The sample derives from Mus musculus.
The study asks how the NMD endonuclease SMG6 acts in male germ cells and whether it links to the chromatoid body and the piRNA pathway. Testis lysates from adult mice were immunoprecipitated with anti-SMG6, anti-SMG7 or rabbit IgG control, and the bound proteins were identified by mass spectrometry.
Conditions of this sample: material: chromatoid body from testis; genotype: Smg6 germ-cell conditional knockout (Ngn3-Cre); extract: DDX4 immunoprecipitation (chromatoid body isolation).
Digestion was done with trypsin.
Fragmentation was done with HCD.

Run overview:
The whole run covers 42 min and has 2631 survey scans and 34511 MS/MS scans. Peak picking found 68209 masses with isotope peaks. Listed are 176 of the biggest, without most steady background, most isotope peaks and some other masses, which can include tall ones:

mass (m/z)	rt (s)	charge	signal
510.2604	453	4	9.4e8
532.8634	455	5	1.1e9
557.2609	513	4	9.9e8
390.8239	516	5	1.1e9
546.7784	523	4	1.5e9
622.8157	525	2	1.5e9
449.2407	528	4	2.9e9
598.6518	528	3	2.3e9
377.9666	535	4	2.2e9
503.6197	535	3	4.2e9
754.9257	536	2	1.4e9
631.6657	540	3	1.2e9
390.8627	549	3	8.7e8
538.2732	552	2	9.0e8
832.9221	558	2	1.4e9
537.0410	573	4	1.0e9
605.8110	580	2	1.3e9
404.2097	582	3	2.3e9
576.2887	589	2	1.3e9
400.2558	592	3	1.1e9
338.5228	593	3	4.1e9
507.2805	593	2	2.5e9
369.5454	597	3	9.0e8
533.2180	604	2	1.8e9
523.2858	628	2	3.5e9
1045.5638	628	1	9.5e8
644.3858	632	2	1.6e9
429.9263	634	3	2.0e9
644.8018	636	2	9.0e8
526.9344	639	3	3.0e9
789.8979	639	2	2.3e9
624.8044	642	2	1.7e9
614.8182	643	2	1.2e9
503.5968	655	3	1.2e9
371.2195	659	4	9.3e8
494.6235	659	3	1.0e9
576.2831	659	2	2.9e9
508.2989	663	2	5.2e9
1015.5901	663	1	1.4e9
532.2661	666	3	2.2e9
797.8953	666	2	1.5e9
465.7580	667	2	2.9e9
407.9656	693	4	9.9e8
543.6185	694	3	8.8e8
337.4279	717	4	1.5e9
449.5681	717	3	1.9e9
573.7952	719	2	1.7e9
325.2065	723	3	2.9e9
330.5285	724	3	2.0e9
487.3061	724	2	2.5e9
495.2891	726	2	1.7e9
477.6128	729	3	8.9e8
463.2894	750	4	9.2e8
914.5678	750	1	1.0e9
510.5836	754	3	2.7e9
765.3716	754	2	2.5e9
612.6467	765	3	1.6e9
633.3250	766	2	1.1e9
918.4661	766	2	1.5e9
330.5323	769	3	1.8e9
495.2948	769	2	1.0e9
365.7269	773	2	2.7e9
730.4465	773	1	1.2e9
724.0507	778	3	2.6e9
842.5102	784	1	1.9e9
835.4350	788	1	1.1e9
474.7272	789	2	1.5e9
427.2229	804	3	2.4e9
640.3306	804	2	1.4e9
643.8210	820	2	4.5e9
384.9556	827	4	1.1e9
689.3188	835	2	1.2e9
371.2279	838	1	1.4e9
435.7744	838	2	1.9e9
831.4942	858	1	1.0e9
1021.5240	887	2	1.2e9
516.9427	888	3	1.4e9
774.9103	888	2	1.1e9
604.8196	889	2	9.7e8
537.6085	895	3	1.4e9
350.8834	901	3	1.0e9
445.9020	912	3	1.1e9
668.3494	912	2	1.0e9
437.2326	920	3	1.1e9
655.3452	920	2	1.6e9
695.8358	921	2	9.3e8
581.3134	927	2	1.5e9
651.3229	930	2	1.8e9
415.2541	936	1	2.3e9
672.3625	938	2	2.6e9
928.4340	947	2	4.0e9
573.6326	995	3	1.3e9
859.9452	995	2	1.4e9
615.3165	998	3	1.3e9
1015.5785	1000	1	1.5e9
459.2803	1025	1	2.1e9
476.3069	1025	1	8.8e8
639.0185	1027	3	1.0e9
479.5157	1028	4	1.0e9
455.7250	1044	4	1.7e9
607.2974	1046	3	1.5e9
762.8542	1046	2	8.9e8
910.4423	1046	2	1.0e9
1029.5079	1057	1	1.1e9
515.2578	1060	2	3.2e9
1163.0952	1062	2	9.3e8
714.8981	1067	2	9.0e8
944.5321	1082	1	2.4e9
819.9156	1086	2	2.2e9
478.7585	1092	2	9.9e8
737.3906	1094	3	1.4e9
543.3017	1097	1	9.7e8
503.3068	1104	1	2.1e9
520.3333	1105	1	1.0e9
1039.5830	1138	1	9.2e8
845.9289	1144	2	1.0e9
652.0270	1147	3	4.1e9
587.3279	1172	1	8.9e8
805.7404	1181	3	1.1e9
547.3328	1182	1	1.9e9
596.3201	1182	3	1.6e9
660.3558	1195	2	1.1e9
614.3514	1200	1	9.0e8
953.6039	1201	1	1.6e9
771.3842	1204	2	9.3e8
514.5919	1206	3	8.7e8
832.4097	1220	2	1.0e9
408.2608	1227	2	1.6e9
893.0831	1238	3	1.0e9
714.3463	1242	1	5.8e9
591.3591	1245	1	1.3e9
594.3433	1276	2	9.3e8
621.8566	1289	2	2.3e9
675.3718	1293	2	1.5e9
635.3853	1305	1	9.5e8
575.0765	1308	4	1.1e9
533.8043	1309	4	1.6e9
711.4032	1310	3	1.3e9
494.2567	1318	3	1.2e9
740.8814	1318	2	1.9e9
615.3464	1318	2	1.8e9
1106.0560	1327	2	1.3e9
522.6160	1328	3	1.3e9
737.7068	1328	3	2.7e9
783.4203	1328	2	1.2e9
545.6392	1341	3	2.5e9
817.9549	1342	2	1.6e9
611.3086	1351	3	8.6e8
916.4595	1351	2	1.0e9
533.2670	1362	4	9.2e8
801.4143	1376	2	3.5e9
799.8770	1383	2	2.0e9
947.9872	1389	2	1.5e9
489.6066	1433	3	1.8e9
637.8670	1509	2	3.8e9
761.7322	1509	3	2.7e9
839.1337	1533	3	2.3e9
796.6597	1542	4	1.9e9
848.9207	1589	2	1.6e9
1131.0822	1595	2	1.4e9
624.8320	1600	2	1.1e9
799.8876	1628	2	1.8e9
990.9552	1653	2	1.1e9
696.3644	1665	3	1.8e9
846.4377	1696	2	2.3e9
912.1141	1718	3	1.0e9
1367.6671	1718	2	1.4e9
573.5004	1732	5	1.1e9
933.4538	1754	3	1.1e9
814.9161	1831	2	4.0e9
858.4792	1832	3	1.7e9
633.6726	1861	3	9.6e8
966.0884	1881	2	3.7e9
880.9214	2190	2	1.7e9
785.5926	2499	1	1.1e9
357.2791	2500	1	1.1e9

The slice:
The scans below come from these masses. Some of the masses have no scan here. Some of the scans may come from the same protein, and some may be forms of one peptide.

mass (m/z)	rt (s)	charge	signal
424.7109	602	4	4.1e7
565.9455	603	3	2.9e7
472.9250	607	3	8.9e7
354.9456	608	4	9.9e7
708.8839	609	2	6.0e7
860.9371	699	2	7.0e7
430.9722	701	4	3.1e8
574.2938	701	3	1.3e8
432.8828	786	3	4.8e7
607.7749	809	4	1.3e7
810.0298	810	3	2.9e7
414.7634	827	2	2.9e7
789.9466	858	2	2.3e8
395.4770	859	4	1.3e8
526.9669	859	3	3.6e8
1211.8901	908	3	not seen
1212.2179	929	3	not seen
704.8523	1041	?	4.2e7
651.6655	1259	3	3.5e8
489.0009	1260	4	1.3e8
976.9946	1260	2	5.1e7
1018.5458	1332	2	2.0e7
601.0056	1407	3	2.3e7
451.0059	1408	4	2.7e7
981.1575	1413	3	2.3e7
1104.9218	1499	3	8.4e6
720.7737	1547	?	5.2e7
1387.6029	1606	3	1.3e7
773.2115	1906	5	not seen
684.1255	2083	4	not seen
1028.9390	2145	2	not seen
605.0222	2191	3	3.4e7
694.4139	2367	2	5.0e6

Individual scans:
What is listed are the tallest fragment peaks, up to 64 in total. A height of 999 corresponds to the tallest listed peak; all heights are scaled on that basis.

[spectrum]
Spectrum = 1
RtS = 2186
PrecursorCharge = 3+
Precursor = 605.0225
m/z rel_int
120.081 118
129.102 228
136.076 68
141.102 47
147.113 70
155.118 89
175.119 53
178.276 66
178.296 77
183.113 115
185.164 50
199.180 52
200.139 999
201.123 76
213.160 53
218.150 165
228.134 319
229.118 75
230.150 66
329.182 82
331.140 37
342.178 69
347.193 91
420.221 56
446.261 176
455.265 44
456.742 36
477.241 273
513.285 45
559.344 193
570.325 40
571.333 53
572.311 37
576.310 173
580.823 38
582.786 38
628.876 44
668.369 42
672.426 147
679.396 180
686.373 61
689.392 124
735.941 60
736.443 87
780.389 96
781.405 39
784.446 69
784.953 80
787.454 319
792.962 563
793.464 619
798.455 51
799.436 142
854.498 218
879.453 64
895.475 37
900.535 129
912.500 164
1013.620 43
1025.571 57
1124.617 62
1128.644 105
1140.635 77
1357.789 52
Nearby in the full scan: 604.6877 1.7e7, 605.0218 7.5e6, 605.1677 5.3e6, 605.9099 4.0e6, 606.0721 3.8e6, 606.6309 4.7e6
Putative peptide: NINITKDLLDLLVEAK isolated at M+1 90%
Source protein: Putative ATP-dependent RNA helicase Pl10 (D1Pas1, P16381) (or a close relative)
Ions assigned: 129.10 y1-H2O+, 147.11 y1+, 185.16 LV-CO internal, 200.14 a2+, 201.12 y2-NH3+, 213.16 LV internal, 218.15 y2+, 228.13 b2+, 229.12 DL internal, 230.15 TK internal, 329.18 y3-H2O+, 342.18 b3+, 347.19 y3+, 446.26 y4+, 455.27 b4+, 559.34 y5+, 628.88 y11++, 672.43 y6+, 679.40 y12++, 735.94 y13++, 736.44 y13++ M+1, 784.45 y14-NH3++, 784.95 y14-NH3++ M+1, 787.45 y7+, 792.96 y14++, 793.46 y14++ M+1, 799.44 b7+, 895.48 b8-NH3+, 900.54 y8+, 912.50 b8+, 1013.62 y9+, 1128.64 y10+, 1140.64 b10+, 1357.79 y12+

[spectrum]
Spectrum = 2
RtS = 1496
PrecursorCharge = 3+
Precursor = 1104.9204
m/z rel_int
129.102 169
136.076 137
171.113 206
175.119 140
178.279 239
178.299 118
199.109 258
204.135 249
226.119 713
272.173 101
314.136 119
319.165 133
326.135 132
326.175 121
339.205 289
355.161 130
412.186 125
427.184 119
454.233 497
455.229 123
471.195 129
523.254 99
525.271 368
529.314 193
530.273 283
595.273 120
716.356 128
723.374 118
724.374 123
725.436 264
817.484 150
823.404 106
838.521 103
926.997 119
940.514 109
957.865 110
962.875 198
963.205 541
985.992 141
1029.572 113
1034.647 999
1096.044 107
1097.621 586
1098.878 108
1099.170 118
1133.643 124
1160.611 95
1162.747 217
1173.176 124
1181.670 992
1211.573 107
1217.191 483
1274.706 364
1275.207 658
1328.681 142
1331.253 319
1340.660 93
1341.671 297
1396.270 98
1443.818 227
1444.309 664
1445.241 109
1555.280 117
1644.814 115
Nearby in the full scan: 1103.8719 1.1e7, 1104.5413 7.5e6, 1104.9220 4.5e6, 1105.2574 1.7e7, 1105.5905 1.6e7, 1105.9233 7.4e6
Putative peptide: [+42.0106]-ADPTPQLDAPAPQEVSSEFKKPVLPVPSAVR 90%
Source protein: Solute carrier family 4 (anion exchanger), member 1, adaptor protein (Slc4a1ap, E9PX68)
Ions assigned: 175.12 y1+, 314.14 DPT internal, 326.14 b3+, 339.21 PQL internal, 427.18 b4+, 454.23 PQLD internal, 523.25 PAPQE internal, 525.27 PQLDA internal, 529.31 y5+, 725.44 y7+, 838.52 y8+, 1034.65 y10+, 1097.62 y20++, 1162.75 y11+, 1173.18 y22-NH3++, 1181.67 y22++, 1217.19 y23++, 1274.71 y24++, 1275.21 y24++ M+1, 1331.25 y25++, 1443.82 y27++, 1444.31 y27++ M+1

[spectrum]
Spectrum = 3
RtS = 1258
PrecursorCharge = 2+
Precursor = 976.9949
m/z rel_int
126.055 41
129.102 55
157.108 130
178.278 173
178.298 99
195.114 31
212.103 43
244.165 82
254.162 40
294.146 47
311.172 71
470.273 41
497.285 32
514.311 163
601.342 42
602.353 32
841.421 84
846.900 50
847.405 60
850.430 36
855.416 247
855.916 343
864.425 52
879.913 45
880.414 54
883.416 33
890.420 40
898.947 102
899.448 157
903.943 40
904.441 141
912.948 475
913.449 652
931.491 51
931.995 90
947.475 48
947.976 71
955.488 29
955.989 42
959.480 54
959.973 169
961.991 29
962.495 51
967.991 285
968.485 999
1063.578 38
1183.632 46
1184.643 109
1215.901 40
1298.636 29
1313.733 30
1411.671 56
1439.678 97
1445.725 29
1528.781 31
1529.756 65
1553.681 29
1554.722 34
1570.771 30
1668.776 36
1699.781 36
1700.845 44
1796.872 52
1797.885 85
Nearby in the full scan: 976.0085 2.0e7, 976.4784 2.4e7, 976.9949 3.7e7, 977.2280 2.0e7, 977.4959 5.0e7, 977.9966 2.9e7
Putative peptide: RPPSAFFLFC[+57.0215]SENRPK 90%
Source protein: High mobility group protein B2 (Hmgb2, P30681)
Ions assigned: 129.10 y1-H2O+, 244.17 y2+, 254.16 b2+, 497.29 y4-NH3+, 514.31 y4+, 841.42 y14-H2O++, 846.90 b14-NH3++, 847.41 b14-NH3++ M+1, 850.43 y14++, 855.42 b14++, 855.92 b14++ M+1, 890.42 y7+, 898.95 y15++, 899.45 y15++ M+1, 903.94 b15++, 967.99 precursor-H2O++, 968.49 precursor-NH3++, 1063.58 b9+, 1439.68 b12+, 1796.87 y15+, 1797.89 y15+ M+1

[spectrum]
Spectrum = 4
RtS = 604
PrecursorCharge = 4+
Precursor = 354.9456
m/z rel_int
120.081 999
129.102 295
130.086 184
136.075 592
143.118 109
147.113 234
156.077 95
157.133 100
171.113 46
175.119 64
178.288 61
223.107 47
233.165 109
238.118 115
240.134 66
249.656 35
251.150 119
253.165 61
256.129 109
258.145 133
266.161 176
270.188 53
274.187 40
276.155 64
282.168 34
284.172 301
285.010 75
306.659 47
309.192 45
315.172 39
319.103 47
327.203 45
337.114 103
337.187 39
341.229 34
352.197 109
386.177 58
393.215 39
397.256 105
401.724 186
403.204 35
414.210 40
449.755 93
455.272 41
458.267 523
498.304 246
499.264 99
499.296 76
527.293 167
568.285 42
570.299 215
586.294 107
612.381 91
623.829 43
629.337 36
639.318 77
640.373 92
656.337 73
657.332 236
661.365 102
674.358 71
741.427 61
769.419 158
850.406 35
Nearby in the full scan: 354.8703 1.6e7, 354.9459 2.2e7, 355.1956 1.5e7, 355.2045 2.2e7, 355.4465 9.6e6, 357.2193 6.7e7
Putative peptide: VALRNDSYTLHK 99%
Source protein: 26S proteasome regulatory subunit 8 (Psmc5, P62196)
Ions assigned: 129.10 y1-H2O+, 130.09 y1-NH3+, 136.08 imm Y, 143.12 a2+, 147.11 y1+, 171.11 b2+, 249.66 y4++, 266.16 y2-H2O+, 284.17 y2+, 341.23 ALR internal, 352.20 TLH internal, 386.18 RND internal, 397.26 y3+, 455.27 ALRN internal, 498.30 y4+, 499.26 LRND internal, 623.83 y10++, 661.37 y5+

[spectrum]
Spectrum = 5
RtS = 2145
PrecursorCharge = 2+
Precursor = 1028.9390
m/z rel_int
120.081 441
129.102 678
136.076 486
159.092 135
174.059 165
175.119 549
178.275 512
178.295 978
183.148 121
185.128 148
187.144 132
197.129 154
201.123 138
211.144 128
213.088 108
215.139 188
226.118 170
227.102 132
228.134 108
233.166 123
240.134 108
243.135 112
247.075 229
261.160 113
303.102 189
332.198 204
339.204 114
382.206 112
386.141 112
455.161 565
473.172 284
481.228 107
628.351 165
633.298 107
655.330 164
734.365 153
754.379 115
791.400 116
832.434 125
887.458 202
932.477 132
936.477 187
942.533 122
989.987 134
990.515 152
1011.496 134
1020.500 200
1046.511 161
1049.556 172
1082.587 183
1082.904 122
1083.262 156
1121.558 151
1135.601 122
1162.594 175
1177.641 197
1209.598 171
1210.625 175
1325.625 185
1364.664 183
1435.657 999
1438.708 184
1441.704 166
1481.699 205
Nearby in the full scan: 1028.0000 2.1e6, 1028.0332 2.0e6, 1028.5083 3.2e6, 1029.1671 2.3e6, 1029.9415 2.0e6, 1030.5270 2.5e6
Putative peptide: [+42.0106]-METSMPEYYEVFGEFR 90%
Source protein: Sulfotransferase 1E1 (Sult1e1, P49891)
Ions assigned: 120.08 imm F, 136.08 imm Y, 174.06 b1+, 175.12 y1+, 303.10 b2+, 386.14 b3-H2O+, 473.17 b4-H2O+, 655.33 y5+, 754.38 y6+, 1046.51 y8+, 1435.66 y11+

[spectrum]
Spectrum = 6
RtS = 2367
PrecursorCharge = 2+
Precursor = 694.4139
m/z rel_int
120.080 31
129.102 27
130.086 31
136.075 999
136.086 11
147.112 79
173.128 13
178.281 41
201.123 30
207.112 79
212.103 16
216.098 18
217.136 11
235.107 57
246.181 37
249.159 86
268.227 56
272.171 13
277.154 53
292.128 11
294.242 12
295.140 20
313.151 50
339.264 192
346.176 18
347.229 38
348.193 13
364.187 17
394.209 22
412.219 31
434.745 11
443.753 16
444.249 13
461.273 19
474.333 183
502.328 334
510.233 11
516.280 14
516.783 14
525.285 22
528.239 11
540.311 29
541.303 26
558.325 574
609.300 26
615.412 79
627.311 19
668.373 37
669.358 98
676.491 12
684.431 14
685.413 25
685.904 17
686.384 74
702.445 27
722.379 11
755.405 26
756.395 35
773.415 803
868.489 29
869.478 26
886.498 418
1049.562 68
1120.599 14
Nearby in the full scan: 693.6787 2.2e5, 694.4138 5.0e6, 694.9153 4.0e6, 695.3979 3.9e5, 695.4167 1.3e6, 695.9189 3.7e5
Putative peptide: [+210.1984]-GAYLSQPNTVK 90%
Source protein: Protein phosphatase 1G (Ppm1g, Q61074)
Ions assigned: 129.10 y1-H2O+, 130.09 y1-NH3+, 136.08 imm Y, 147.11 y1+, 173.13 LS-CO internal, 201.12 LS internal, 207.11 AY-CO internal, 212.10 PN internal, 216.10 SQ internal, 235.11 AY internal, 246.18 y2+, 249.16 YL-CO internal, 268.23 b1+, 277.15 YL internal, 295.14 SQP-H2O internal, 313.15 SQP internal, 339.26 b2+, 346.18 YLS-H2O internal, 347.23 y3+, 348.19 AYL internal, 364.19 YLS internal, 412.22 PNTV internal, 434.75 y8-H2O++, 443.75 y8++, 444.25 y4-NH3+, 461.27 y4+, 474.33 a3+, 502.33 b3+, 516.28 y9-H2O++, 516.78 y9-H2O++ M+1, 525.29 y9++, 540.31 y5-H2O+, 541.30 y5-NH3+, 558.33 y5+, 615.41 b4+, 668.37 y6-H2O+, 669.36 y6-NH3+, 684.43 b5-H2O+, 685.41 precursor-H2O++, 685.90 precursor-NH3++, 686.38 y6+, 702.45 b5+, 755.41 y7-H2O+, 756.40 y7-NH3+, 773.42 y7+, 868.49 y8-H2O+, 869.48 y8-NH3+, 886.50 y8+, 1049.56 y9+, 1120.60 y10+

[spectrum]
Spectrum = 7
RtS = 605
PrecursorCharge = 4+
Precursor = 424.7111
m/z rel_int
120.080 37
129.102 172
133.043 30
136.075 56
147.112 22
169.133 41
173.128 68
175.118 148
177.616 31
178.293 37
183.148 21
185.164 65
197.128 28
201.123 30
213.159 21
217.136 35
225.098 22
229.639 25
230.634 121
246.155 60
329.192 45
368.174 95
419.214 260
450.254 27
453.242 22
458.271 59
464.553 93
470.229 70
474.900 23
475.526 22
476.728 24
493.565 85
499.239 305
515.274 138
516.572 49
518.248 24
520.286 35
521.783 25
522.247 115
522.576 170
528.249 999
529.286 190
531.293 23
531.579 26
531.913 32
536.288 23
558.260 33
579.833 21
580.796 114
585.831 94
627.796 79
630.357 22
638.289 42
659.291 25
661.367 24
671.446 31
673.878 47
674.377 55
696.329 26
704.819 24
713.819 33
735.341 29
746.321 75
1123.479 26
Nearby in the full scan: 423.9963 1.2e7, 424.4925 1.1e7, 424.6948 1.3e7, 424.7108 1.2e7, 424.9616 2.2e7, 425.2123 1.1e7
Putative peptide: LSSHYRDYVDRER 98%
Source protein: Inactive peptidyl-prolyl cis-trans isomerase FKBP6 (Fkbp6, Q91XW8)
Ions assigned: 136.08 imm Y, 173.13 a2+, 175.12 y1+, 201.12 b2+, 225.10 SH internal, 230.63 y3++, 419.21 y6++, 470.23 y10+++, 476.73 y7++, 499.24 y11+++, 528.25 y12+++, 558.26 y4-NH3+, 627.80 y9-NH3++, 696.33 y10-NH3++

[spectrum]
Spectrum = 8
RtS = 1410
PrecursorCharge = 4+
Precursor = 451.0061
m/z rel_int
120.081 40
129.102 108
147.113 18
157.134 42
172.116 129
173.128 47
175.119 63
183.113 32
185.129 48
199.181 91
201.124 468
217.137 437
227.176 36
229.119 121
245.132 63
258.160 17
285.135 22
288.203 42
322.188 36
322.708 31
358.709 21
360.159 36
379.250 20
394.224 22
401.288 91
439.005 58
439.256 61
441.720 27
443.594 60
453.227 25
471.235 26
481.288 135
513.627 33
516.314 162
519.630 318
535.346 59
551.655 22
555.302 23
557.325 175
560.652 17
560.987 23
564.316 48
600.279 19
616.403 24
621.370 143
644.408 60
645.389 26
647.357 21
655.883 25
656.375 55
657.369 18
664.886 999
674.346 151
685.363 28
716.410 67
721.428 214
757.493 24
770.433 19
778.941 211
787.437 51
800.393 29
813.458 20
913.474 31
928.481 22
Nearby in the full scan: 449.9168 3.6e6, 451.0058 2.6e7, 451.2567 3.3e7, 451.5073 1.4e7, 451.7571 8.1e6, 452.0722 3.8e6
Putative peptide: MLDISGDRGVLKDIIR 99%
Source protein: Inactive peptidyl-prolyl cis-trans isomerase FKBP6 (Fkbp6, Q91XW8)
Ions assigned: 173.13 IS-CO internal, 175.12 y1+, 183.11 IS-H2O internal, 199.18 II-CO internal, 201.12 IS internal, 217.14 a2+, 227.18 II internal, 229.12 LD internal, 245.13 b2+, 288.20 y2+, 322.71 y5++, 360.16 b3+, 379.25 y6++, 401.29 y3+, 443.59 y12+++, 481.29 y13+++, 516.31 y4+, 519.63 y14+++, 535.35 y9++, 557.33 y15+++, 621.37 y11++, 644.41 y5+, 655.88 y12-H2O++, 656.38 y12-NH3++, 664.89 y12++, 721.43 y13++, 757.49 y6+, 770.43 y14-NH3++, 778.94 y14++

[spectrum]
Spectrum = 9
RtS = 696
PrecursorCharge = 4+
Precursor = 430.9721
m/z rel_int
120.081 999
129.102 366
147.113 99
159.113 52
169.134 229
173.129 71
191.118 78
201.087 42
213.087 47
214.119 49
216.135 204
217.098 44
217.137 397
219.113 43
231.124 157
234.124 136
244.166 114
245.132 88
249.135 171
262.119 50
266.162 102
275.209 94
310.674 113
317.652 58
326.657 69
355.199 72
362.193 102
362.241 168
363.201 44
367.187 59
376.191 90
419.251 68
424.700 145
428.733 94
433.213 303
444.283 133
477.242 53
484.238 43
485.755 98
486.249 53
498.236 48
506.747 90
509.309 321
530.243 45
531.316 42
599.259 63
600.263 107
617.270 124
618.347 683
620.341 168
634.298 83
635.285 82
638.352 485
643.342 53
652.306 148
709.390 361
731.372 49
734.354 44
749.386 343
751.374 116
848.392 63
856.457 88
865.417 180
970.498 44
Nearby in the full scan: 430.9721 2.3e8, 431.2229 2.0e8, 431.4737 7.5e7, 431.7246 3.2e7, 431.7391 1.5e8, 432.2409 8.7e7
Putative peptide: KHPDSSVNFAEFSKK 99%
Source protein: High mobility group protein B2 (Hmgb2, P30681)
Ions assigned: 120.08 imm F, 129.10 y1-H2O+, 147.11 y1+, 191.12 FA-CO internal, 201.09 AE internal, 213.09 PD internal, 214.12 VN internal, 216.14 SK internal, 219.11 FA internal, 234.12 NF-CO internal, 249.14 b2-NH3+, 262.12 NF internal, 266.16 b2+, 275.21 y2+, 310.67 y5-H2O++, 317.65 b6-H2O++, 326.66 b6++, 355.20 y6++, 362.24 y3+, 363.20 FSK internal, 367.19 b7-H2O++, 376.19 b7++, 424.70 b8-NH3++, 428.73 y7++, 433.21 b8++, 477.24 y8-NH3++, 485.76 y8++, 498.24 b9-NH3++, 506.75 b9++, 509.31 y4+, 600.26 PDSSVN internal, 620.34 y5-H2O+, 634.30 b6-H2O+, 635.29 b6-NH3+, 638.35 y5+, 652.31 b6+, 709.39 y6+, 734.35 b7-NH3+, 751.37 b7+, 848.39 b8-NH3+, 856.46 y7+, 865.42 b8+, 970.50 y8+
Probably co-isolated: IMSSPLSK/2 at m/z 431.74, with 245.13 b2+, 444.28 y4+, 531.32 y5+, 618.35 y6+, 749.39 y7+

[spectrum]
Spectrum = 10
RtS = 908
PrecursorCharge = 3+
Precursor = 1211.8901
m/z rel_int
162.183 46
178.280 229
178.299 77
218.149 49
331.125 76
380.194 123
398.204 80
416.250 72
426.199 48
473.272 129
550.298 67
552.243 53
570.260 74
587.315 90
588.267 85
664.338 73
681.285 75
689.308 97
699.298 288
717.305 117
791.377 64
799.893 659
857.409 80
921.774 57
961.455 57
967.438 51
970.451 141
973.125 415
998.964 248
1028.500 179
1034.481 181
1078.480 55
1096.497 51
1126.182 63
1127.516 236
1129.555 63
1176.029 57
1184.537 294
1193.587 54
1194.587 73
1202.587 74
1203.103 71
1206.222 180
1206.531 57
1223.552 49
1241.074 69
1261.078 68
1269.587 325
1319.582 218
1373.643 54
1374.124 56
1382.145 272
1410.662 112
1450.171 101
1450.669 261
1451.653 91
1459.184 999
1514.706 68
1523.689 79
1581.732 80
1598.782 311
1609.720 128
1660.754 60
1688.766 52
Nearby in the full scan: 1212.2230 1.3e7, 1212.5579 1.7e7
Putative peptide: SGIGTGDEPGPQGLNGEAGPEDPSRETPSQENGPTAK 99%
Source protein: Protein phosphatase 1G (Ppm1g, Q61074)
Ions assigned: 218.15 y2+, 331.13 GTGD internal, 380.19 PGPQ internal, 398.20 b5-H2O+, 416.25 y4+, 473.27 y5+, 550.30 PGPQGL internal, 570.26 b7-H2O+, 587.32 y6+, 588.27 b7+, 689.31 a8+, 699.30 b8-H2O+, 717.31 b8+, 791.38 y15-NH3++, 799.89 y15++, 857.41 y16++, 961.46 y18-H2O++, 970.45 y18++, 998.96 y19++, 1028.50 y10+, 1034.48 y20++, 1078.48 b12-H2O+, 1096.50 b12+, 1126.18 y34+++, 1127.52 y22++, 1129.56 y11+, 1176.03 y23-NH3++, 1184.54 y23++, 1206.22 precursor-NH3+++, 1241.07 y24++, 1261.08 y25-NH3++, 1269.59 y25++, 1373.64 y27-NH3++, 1382.15 y27++, 1410.66 y28++, 1450.17 y29-H2O++, 1450.67 b30-H2O++, 1459.18 y29++, 1514.71 y30-H2O++, 1523.69 y30++, 1581.73 y15-NH3+, 1598.78 y15+, 1609.72 b33++, 1688.77 y34++

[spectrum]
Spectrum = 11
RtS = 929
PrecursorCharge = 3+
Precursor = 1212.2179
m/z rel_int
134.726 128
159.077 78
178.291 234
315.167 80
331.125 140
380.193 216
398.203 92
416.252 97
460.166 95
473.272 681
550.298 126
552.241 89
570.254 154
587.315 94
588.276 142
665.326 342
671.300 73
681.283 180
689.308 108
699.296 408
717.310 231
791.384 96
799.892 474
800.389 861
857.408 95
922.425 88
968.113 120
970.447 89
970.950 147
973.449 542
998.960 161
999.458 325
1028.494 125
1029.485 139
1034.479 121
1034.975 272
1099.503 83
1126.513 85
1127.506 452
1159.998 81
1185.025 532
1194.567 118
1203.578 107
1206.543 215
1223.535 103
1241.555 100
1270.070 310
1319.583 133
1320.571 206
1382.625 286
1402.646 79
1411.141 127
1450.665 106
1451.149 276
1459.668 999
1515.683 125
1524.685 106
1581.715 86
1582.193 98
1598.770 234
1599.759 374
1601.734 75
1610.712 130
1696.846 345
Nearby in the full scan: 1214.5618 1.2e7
Relative to scan 10, the neutral mass is about 0.98 Da heavier. Shared peaks include scan 10's y10+, y15+, y15++, y16++, y18++, y19++, y20++ and y22++. Shifted by that mass, divided by the ion's charge: scan 10's y23++ to 1185.03, y24++ to 1241.56, y25++ to 1270.07, y27++ to 1382.63, y28++ to 1411.14.
Putative peptide: SGIGTGDEPGPQGLN[+0.9840]GEAGPEDPSRETPSQENGPTAK 50%; or SGIGTGDEPGPQGLNGEAGPEDPSRETPSQ[+0.9840]ENGPTAK 25%; or SGIGTGDEPGPQGLNGEAGPEDPSRETPSQEN[+0.9840]GPTAK 10%; or none of these 15%
The site of the modification is ambiguous.
Source protein: Protein phosphatase 1G (Ppm1g, Q61074)
Ions assigned (first sequence): 159.08 GT internal, 315.17 b4+, 331.13 GTGD internal, 380.19 PGPQ internal, 398.20 b5-H2O+, 416.25 y4+, 473.27 y5+, 550.30 PGPQGL internal, 570.25 b7-H2O+, 587.32 y6+, 689.31 a8+, 699.30 b8-H2O+, 717.31 b8+, 791.38 y15-NH3++, 799.89 y15++, 800.39 y15++ M+1, 857.41 y16++, 970.45 y18++, 970.95 y18++ M+1, 998.96 y19++, 999.46 y19++ M+1, 1028.49 y10+, 1034.48 y20++, 1034.98 y20++ M+1, 1127.51 y22++, 1185.03 y23++, 1206.54 precursor-NH3+++, 1241.56 y24++, 1270.07 y25++, 1382.63 y27++, 1402.65 y28-NH3++, 1411.14 y28++, 1450.67 y29-H2O++, 1451.15 b30-H2O++, 1459.67 y29++, 1515.68 b31-H2O++, 1524.69 b31++, 1581.72 b32++, 1598.77 y15+, 1601.73 y32-NH3++

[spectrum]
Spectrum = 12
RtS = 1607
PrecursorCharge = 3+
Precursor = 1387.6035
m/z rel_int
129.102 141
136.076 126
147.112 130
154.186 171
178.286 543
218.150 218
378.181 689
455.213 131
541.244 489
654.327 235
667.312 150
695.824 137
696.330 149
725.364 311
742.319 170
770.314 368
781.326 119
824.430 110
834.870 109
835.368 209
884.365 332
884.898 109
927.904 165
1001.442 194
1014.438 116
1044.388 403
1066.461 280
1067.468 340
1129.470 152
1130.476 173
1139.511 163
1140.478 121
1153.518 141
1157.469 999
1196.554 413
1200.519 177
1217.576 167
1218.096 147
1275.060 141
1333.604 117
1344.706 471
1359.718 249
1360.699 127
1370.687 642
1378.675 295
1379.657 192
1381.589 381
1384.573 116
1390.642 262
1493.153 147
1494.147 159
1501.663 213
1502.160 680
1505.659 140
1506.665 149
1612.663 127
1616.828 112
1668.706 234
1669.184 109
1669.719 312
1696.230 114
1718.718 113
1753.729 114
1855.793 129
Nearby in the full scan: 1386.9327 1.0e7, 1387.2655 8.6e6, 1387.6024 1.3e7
Putative peptide: VSMEDAHNC[+57.0215]IPELDNETAMFSVYDGHGGEEVALYC[+57.0215]AK isolated at M+2 80%; or VSMEDAHNC[+57.0215]IPELDN[+0.9840]ETAMFSVYDGHGGEEVALYC[+57.0215]AK isolated at M+1 20%
A deamidated peptide is hard to tell from a heavier isotope of the unmodified one.
Source protein: Protein phosphatase 1G (Ppm1g, Q61074)
Ions assigned (first sequence): 129.10 y1-H2O+, 136.08 imm Y, 147.11 y1+, 218.15 y2+, 378.18 y3+, 455.21 PELD internal, 541.24 y4+, 654.33 y5+, 667.31 y12++, 695.82 y13++, 696.33 y13++ M+1, 725.36 y6+, 742.32 a7+, 770.31 b7+, 824.43 y7+, 834.87 y15++, 835.37 y15++ M+1, 884.37 b8+, 1001.44 y18++, 1044.39 b9+, 1129.47 a10+, 1130.48 a10+ M+1, 1157.47 b10+, 1196.55 y11+, 1333.60 y12+, 1390.64 y13+, 1493.15 y27-NH3++, 1501.66 y27++, 1502.16 y27++ M+1, 1505.66 y14+, 1506.67 y14+ M+1

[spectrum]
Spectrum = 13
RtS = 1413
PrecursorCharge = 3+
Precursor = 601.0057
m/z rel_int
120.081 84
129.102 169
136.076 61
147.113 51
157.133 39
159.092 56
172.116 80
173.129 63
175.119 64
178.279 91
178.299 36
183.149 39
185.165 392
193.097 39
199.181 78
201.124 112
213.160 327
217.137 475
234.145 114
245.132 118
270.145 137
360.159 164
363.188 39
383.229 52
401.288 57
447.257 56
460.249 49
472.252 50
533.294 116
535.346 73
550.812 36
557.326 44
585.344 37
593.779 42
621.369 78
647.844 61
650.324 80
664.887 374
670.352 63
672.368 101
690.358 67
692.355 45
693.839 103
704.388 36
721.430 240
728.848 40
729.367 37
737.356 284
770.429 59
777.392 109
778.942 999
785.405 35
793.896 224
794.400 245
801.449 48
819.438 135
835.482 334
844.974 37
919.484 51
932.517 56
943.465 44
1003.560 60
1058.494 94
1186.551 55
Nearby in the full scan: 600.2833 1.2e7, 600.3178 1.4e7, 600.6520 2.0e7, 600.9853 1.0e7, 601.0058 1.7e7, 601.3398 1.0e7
Same neutral mass as scan 8, at another charge and at about the same time. The peaks in common include scan 8's y1+, y3+, y9++, y11++, y12++, y13++, y14++ and y15+++.
Putative peptide: MLDISGDRGVLKDIIR 99%
Source protein: Inactive peptidyl-prolyl cis-trans isomerase FKBP6 (Fkbp6, Q91XW8)
Ions assigned: 173.13 IS-CO internal, 175.12 y1+, 201.12 IS internal, 217.14 a2+, 245.13 b2+, 360.16 b3+, 401.29 y3+, 535.35 y9++, 557.33 y15+++, 621.37 y11++, 664.89 y12++, 692.36 b13-NH3++, 721.43 y13++, 770.43 y14-NH3++, 778.94 y14++, 835.48 y15++
Probably co-isolated: VLISSLQDC[+57.0215]LHGIESK/3 at m/z 600.32, with 147.11 y1+, 213.16 b2+, 234.15 y2+, 363.19 y3+, 533.29 y5+, 670.35 y6+, 943.47 y8+, 1058.49 y9+, 1186.55 y10+

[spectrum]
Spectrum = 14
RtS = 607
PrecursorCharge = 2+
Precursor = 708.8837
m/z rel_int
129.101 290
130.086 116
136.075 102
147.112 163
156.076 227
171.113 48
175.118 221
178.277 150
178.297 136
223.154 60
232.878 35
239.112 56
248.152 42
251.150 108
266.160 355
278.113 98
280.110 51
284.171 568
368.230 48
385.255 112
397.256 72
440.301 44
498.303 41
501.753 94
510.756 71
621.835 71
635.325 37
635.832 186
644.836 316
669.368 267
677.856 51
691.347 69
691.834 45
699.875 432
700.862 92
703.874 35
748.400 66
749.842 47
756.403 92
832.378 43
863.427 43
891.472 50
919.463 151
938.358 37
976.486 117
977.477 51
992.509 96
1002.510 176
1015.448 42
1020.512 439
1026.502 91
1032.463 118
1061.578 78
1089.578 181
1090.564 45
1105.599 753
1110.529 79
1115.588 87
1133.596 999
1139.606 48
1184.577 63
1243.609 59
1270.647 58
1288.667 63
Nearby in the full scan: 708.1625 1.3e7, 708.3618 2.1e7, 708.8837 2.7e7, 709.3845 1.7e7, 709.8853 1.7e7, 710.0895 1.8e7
The same neutral mass as scan 4, at another charge and at about the same time. Shared peaks include that scan's b2+, y1+, y2+, y3+ and y4+.
Putative peptide: VALRNDSYTLHK 99%
Source protein: 26S proteasome regulatory subunit 8 (Psmc5, P62196)
Ions assigned: 129.10 y1-H2O+, 130.09 y1-NH3+, 136.08 imm Y, 147.11 y1+, 171.11 b2+, 223.15 LH-CO internal, 251.15 LH internal, 266.16 y2-H2O+, 284.17 y2+, 397.26 y3+, 440.30 b4+, 498.30 y4+, 501.75 b9-H2O++, 510.76 b9++, 635.83 b11++, 669.37 b6+, 699.88 precursor-H2O++, 748.40 y6+, 756.40 b7+, 863.43 y7+, 891.47 a8+, 919.46 b8+, 977.48 y8+, 992.51 a9+, 1002.51 b9-H2O+, 1020.51 b9+, 1105.60 a10+, 1115.59 b10-H2O+, 1133.60 b10+, 1270.65 b11+

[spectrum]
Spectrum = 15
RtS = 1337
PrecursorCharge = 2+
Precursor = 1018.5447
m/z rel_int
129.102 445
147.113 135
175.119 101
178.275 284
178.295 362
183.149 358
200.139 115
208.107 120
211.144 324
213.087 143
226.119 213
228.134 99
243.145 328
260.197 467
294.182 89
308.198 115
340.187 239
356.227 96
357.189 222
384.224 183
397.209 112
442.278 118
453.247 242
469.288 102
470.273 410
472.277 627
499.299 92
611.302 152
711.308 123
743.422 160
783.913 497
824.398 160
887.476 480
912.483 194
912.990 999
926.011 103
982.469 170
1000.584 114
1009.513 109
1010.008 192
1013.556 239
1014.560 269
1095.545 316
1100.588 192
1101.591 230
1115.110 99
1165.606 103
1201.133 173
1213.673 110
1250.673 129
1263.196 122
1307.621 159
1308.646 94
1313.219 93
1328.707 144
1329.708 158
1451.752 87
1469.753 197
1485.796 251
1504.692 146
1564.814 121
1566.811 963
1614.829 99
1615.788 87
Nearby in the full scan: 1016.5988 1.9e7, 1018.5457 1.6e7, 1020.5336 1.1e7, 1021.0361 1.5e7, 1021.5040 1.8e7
Putative peptide: NKNLPPQEQMISALPDIK 99%
Source protein: Protein phosphatase 1G (Ppm1g, Q61074)
Ions assigned: 129.10 y1-H2O+, 147.11 y1+, 226.12 b2-NH3+, 243.15 b2+, 260.20 y2+, 308.20 LPP internal, 356.23 KNL internal, 357.19 b3+, 397.21 ALPD internal, 442.28 a4+, 453.25 b4-NH3+, 470.27 b4+, 472.28 y4+, 711.31 PPQEQM internal, 743.42 y7+, 783.91 y14++, 1469.75 y13+, 1564.81 b14+, 1566.81 y14+

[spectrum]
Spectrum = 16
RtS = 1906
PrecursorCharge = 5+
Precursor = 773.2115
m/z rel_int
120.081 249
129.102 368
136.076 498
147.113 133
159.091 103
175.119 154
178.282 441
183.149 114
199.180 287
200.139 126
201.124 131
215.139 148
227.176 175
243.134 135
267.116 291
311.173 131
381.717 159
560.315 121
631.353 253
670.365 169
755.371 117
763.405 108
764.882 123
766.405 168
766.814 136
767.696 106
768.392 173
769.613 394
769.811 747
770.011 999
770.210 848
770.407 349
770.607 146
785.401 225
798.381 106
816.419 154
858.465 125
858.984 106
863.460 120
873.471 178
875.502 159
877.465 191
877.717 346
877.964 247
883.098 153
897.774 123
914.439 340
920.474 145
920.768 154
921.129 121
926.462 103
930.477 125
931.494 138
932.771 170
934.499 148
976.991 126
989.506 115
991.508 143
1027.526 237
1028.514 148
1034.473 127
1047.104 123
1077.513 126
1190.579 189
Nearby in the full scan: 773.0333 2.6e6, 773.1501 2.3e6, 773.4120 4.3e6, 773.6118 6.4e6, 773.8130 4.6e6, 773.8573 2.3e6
Putative peptide: QGGLGPIRIPLLSDLNHQISKDYGVYLEDSGHTLR 90%
Source protein: Peroxiredoxin-4 (Prdx4, O08807)
Ions assigned: 136.08 imm Y, 175.12 y1+, 381.72 b8-NH3++, 670.37 y6+, 755.37 y13++, 769.61 precursor-H2O^5, 769.81 precursor-NH3^5, 770.01 precursor-NH3^5 M+1, 770.21 precursor-NH3^5 M+2, 770.41 precursor-NH3^5 M+3, 785.40 y7+, 858.47 b24+++, 875.50 b9-NH3+, 883.10 y23+++, 914.44 y8+, 976.99 y17++, 1027.53 y9+, 1028.51 y27+++, 1190.58 y10+

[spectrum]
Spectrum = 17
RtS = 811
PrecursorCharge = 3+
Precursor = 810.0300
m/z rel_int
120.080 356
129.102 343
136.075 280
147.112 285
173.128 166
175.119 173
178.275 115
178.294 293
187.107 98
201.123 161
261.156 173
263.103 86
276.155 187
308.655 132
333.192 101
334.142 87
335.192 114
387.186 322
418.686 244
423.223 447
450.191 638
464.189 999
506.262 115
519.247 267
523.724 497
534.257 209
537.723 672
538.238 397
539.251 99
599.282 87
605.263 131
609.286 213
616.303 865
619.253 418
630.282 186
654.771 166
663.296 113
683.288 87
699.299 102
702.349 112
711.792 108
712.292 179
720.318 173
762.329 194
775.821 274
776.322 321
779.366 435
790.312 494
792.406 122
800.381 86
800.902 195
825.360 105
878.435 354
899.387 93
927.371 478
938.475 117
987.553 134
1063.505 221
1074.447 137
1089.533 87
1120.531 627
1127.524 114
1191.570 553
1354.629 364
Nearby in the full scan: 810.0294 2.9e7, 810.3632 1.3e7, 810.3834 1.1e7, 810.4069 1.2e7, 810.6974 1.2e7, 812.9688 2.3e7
Putative peptide: TRENEC[+57.0215]HFYAGGQVYPGEASR 99%
Source protein: Peroxiredoxin-4 (Prdx4, O08807)
Ions assigned: 120.08 imm F, 136.08 imm Y, 175.12 y1+, 308.66 y6++, 333.19 y3+, 464.19 b7++, 519.25 y5+, 537.72 b8++, 599.28 y6-NH3+, 616.30 y6+, 619.25 b9++, 630.28 b5+, 654.77 b10++, 683.29 b11++, 711.79 b12++, 712.29 b12++ M+1, 762.33 y7-NH3+, 775.82 b13++, 776.32 b13++ M+1, 779.37 y7+, 790.31 b6+, 825.36 b14++, 878.44 y8+, 927.37 b7+, 1063.51 y10+, 1074.45 b8+, 1120.53 y11+, 1191.57 y12+, 1354.63 y13+

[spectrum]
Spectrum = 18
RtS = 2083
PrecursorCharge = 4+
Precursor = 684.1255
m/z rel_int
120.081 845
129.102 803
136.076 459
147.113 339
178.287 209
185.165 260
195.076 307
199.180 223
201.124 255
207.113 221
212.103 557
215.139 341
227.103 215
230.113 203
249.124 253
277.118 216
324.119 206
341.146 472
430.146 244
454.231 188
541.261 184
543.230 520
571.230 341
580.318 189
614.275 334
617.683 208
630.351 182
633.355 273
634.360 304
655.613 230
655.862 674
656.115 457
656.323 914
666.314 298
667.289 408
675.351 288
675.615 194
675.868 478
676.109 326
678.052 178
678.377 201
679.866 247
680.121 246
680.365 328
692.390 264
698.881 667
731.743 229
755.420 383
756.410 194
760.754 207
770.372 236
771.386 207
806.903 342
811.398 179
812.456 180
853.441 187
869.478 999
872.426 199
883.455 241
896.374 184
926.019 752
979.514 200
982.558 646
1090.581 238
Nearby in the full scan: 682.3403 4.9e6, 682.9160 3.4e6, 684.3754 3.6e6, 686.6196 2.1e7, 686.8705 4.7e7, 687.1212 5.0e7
Putative peptide: NPELSTQLIDIIHTAASQANKDLLK 90%
Source protein: Testis-expressed protein 10 (Tex10, Q3URQ0)
Ions assigned: 129.10 y1-H2O+, 147.11 y1+, 195.08 b2-NH3+, 212.10 b2+, 230.11 AAS internal, 324.12 b3-NH3+, 341.15 b3+, 454.23 b4+, 541.26 b5+, 617.68 y17+++, 630.35 y12++, 655.61 y24++++, 655.86 y24++++ M+1, 656.12 y24++++ M+2, 656.32 PELSTQ internal, 679.87 precursor-NH3++++, 680.12 precursor-NH3++++ M+1, 698.88 y13++, 731.74 y20+++, 755.42 y14++, 760.75 y21+++, 770.37 b7+, 869.48 y16++, 883.46 b8+, 926.02 y17++, 979.51 b9-NH3+, 982.56 y18++

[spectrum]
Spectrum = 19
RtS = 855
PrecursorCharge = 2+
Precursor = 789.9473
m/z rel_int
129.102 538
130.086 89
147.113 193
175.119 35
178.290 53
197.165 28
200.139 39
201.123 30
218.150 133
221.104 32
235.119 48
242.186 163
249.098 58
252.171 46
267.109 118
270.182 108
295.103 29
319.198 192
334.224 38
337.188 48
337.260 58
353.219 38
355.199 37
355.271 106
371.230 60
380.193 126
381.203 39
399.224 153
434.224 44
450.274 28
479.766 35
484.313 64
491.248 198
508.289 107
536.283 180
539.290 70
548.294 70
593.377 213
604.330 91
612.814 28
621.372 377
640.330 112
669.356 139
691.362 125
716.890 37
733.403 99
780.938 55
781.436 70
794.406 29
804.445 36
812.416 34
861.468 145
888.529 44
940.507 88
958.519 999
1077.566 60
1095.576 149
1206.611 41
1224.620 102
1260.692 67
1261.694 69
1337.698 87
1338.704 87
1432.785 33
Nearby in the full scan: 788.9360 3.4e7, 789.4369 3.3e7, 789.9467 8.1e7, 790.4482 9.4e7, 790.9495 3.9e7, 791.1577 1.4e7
Putative peptide: IKIEHPGLSIGDTAK 99%
Source protein: High mobility group protein B2 (Hmgb2, P30681)
Ions assigned: 129.10 y1-H2O+, 130.09 y1-NH3+, 147.11 y1+, 200.14 y2-H2O+, 201.12 y2-NH3+, 218.15 y2+, 235.12 HP internal, 242.19 b2+, 249.10 EH-H2O internal, 267.11 EH internal, 319.20 y3+, 337.26 b3-H2O+, 353.22 KIE-H2O internal, 355.20 PGLS internal, 355.27 b3+, 371.23 KIE internal, 380.19 IEH internal, 434.22 y4+, 479.77 y10++, 484.31 b4+, 491.25 y5+, 508.29 KIEH internal, 539.29 y11-H2O++, 548.29 y11++, 593.38 a5+, 604.33 y6+, 612.81 y12++, 621.37 b5+, 669.36 y13++, 691.36 y7+, 716.89 b14++, 733.40 y14++, 780.94 precursor-H2O++, 781.44 precursor-NH3++, 804.45 y8+, 861.47 y9+, 888.53 b8+, 940.51 y10-H2O+, 958.52 y10+, 1077.57 y11-H2O+, 1095.58 y11+, 1206.61 y12-H2O+, 1224.62 y12+, 1260.69 b12+, 1261.69 b12+ M+1, 1337.70 y13+, 1338.70 y13+ M+1, 1432.79 b14+

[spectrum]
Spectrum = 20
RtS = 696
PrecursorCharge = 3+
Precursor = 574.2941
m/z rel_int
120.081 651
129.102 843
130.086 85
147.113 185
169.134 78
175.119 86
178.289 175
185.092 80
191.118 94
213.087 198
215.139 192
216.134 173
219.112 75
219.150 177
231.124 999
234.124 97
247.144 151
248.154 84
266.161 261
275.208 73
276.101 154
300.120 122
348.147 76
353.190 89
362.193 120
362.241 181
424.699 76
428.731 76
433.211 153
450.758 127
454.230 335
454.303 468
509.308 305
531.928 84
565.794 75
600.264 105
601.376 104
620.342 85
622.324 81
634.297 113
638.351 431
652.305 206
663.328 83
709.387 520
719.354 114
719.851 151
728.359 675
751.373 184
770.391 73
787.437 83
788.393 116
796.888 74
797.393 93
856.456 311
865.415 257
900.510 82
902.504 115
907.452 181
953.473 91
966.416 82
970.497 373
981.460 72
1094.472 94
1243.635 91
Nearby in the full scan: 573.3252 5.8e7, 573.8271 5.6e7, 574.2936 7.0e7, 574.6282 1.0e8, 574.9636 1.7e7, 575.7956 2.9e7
The same neutral mass as scan 9, at another charge and at about the same time. Shared peaks include that scan's y2+, y3+, y4+, y5+, y6+, y7+, y7++ and y8+.
Putative peptide: KHPDSSVNFAEFSKK 99%
Source protein: High mobility group protein B2 (Hmgb2, P30681)
Ions assigned: 120.08 imm F, 129.10 y1-H2O+, 130.09 y1-NH3+, 147.11 y1+, 185.09 PD-CO internal, 191.12 FA-CO internal, 213.09 PD internal, 216.13 SK internal, 219.11 FA internal, 266.16 b2+, 275.21 y2+, 300.12 PDS internal, 362.24 y3+, 424.70 b8-NH3++, 428.73 y7++, 433.21 b8++, 509.31 y4+, 600.26 PDSSVN internal, 620.34 y5-H2O+, 622.32 y11++, 634.30 b6-H2O+, 638.35 y5+, 652.31 b6+, 709.39 y6+, 719.35 y13-H2O++, 719.85 y13-NH3++, 728.36 y13++, 751.37 b7+, 796.89 y14++, 797.39 y14++ M+1, 856.46 y7+, 865.42 b8+, 953.47 y8-NH3+, 970.50 y8+, 1243.64 y11+

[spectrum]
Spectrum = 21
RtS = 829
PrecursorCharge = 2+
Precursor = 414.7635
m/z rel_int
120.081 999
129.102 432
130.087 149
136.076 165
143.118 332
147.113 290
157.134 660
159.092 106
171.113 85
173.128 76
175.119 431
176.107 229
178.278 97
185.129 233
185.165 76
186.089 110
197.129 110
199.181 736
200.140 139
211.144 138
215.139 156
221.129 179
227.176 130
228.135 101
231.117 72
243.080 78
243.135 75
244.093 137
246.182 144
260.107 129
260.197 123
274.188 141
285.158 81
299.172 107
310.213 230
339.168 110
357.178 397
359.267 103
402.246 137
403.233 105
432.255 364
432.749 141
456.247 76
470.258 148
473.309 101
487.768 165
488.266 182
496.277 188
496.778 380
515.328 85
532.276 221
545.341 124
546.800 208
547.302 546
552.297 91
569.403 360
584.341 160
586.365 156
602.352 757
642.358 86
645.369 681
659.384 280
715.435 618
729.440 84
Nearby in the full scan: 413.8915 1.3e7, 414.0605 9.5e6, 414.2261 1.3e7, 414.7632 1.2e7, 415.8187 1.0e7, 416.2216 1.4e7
Putative peptide: IIENLVK 95%
Source protein: Outer dynein arm-docking complex subunit 2 (Odad2, B2RY50)
Ions assigned: 129.10 y1-H2O+, 130.09 y1-NH3+, 147.11 y1+, 199.18 a2+, 227.18 b2+, 246.18 y2+, 339.17 IEN-H2O internal, 357.18 IEN internal, 359.27 y3+, 456.25 ENLV internal, 470.26 b4+, 473.31 y4+, 584.34 y5-H2O+, 602.35 y5+, 715.44 y6+

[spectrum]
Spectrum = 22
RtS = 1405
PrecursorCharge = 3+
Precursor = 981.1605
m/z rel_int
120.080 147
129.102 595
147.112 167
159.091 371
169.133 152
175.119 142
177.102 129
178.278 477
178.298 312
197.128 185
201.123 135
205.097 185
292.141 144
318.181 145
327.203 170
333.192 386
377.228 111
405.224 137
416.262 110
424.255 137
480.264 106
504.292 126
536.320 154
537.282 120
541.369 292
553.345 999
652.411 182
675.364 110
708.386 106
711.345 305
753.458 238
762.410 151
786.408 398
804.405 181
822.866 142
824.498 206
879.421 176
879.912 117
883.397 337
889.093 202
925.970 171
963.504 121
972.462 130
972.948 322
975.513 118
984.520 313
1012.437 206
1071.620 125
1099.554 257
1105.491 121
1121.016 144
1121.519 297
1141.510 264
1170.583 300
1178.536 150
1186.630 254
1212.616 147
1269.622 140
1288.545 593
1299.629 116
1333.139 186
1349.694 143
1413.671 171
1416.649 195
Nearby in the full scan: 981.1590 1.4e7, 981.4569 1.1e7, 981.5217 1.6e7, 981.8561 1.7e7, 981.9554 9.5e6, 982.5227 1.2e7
Putative peptide: GPHLVQSDGTVPFWAHAGNAIPSADQIR 90%
Source protein: Protein ERGIC-53 (Lman1, Q9D0F3)
Ions assigned: 120.08 imm F, 159.09 imm W, 175.12 y1+, 292.14 b3+, 377.23 a4+, 405.22 b4+, 416.26 y3+, 504.29 b5+, 786.41 y7+, 925.97 y17++, 975.51 y18++, 1170.58 b23++, 1349.69 y13+
Probably co-isolated: GFLNNKFEEGDSSGFWK/2 at m/z 981.46, with 147.11 y1+, 205.10 b2+, 318.18 b3+, 333.19 y2+, 480.26 y3+, 537.28 y4+, 711.35 y6+, 883.40 y8+, 1012.44 y9+, 1288.55 y11+, 1416.65 y12+

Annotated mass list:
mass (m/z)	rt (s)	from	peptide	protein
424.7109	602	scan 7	LSSHYRDYVDRER	Fkbp6
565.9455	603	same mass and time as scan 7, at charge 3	LSSHYRDYVDRER	Fkbp6
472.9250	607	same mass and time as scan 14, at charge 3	VALRNDSYTLHK	Psmc5
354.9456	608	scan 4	VALRNDSYTLHK	Psmc5
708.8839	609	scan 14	VALRNDSYTLHK	Psmc5
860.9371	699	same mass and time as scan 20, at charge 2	KHPDSSVNFAEFSKK	Hmgb2
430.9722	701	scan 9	KHPDSSVNFAEFSKK	Hmgb2
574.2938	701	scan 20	KHPDSSVNFAEFSKK	Hmgb2
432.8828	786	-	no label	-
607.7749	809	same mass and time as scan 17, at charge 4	TRENEC[+57.0215]HFYAGGQVYPGEASR	Prdx4
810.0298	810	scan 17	TRENEC[+57.0215]HFYAGGQVYPGEASR	Prdx4
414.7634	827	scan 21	IIENLVK	Odad2
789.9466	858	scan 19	IKIEHPGLSIGDTAK	Hmgb2
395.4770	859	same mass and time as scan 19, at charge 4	IKIEHPGLSIGDTAK	Hmgb2
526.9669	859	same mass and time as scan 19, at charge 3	IKIEHPGLSIGDTAK	Hmgb2
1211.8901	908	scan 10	SGIGTGDEPGPQGLNGEAGPEDPSRETPSQENGPTAK	Ppm1g
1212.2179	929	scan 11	SGIGTGDEPGPQGLN[+0.9840]GEAGPEDPSRETPSQENGPTAK (site uncertain)	Ppm1g
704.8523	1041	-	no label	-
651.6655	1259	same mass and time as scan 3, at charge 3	RPPSAFFLFC[+57.0215]SENRPK	Hmgb2
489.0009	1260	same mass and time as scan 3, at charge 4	RPPSAFFLFC[+57.0215]SENRPK	Hmgb2
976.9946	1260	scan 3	RPPSAFFLFC[+57.0215]SENRPK	Hmgb2
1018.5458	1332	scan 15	NKNLPPQEQMISALPDIK	Ppm1g
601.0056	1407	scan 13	MLDISGDRGVLKDIIR	Fkbp6
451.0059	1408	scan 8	MLDISGDRGVLKDIIR	Fkbp6
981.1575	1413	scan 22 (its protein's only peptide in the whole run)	GPHLVQSDGTVPFWAHAGNAIPSADQIR	Lman1 (rests on one peptide)
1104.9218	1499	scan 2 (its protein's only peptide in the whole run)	[+42.0106]-ADPTPQLDAPAPQEVSSEFKKPVLPVPSAVR	Slc4a1ap (rests on one peptide)
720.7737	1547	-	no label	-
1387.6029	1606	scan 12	VSMEDAHNC[+57.0215]IPELDNETAMFSVYDGHGGEEVALYC[+57.0215]AK isolated at M+2 (uncertain)	Ppm1g
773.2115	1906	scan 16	QGGLGPIRIPLLSDLNHQISKDYGVYLEDSGHTLR	Prdx4
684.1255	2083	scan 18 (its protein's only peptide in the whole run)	NPELSTQLIDIIHTAASQANKDLLK	Tex10 (rests on one peptide)
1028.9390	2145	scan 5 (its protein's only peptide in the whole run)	[+42.0106]-METSMPEYYEVFGEFR	Sult1e1 (rests on one peptide)
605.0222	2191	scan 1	NINITKDLLDLLVEAK isolated at M+1	D1Pas1 (or a close relative)
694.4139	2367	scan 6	[+210.1984]-GAYLSQPNTVK	Ppm1g

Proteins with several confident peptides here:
- Scans 3, 9, 19 and 20: 3 peptides of High mobility group protein B2 (Hmgb2, P30681). These scans cover residues 30-44 and 97-127 of its 210 residues.
- Scans 6, 10, 11, 12 and 15: 4 peptides of Protein phosphatase 1G (Ppm1g, Q61074). These scans cover residues 2-12, 37-73, 173-209 and 405-422 of its 542 residues.
- Scans 7, 8 and 13: 2 peptides of Inactive peptidyl-prolyl cis-trans isomerase FKBP6 (Fkbp6, Q91XW8). These scans cover residues 29-44 and 296-308 of its 327 residues.
- Scans 16 and 17: 2 peptides of Peroxiredoxin-4 (Prdx4, O08807). These scans cover residues 49-69 and 169-203 of its 274 residues.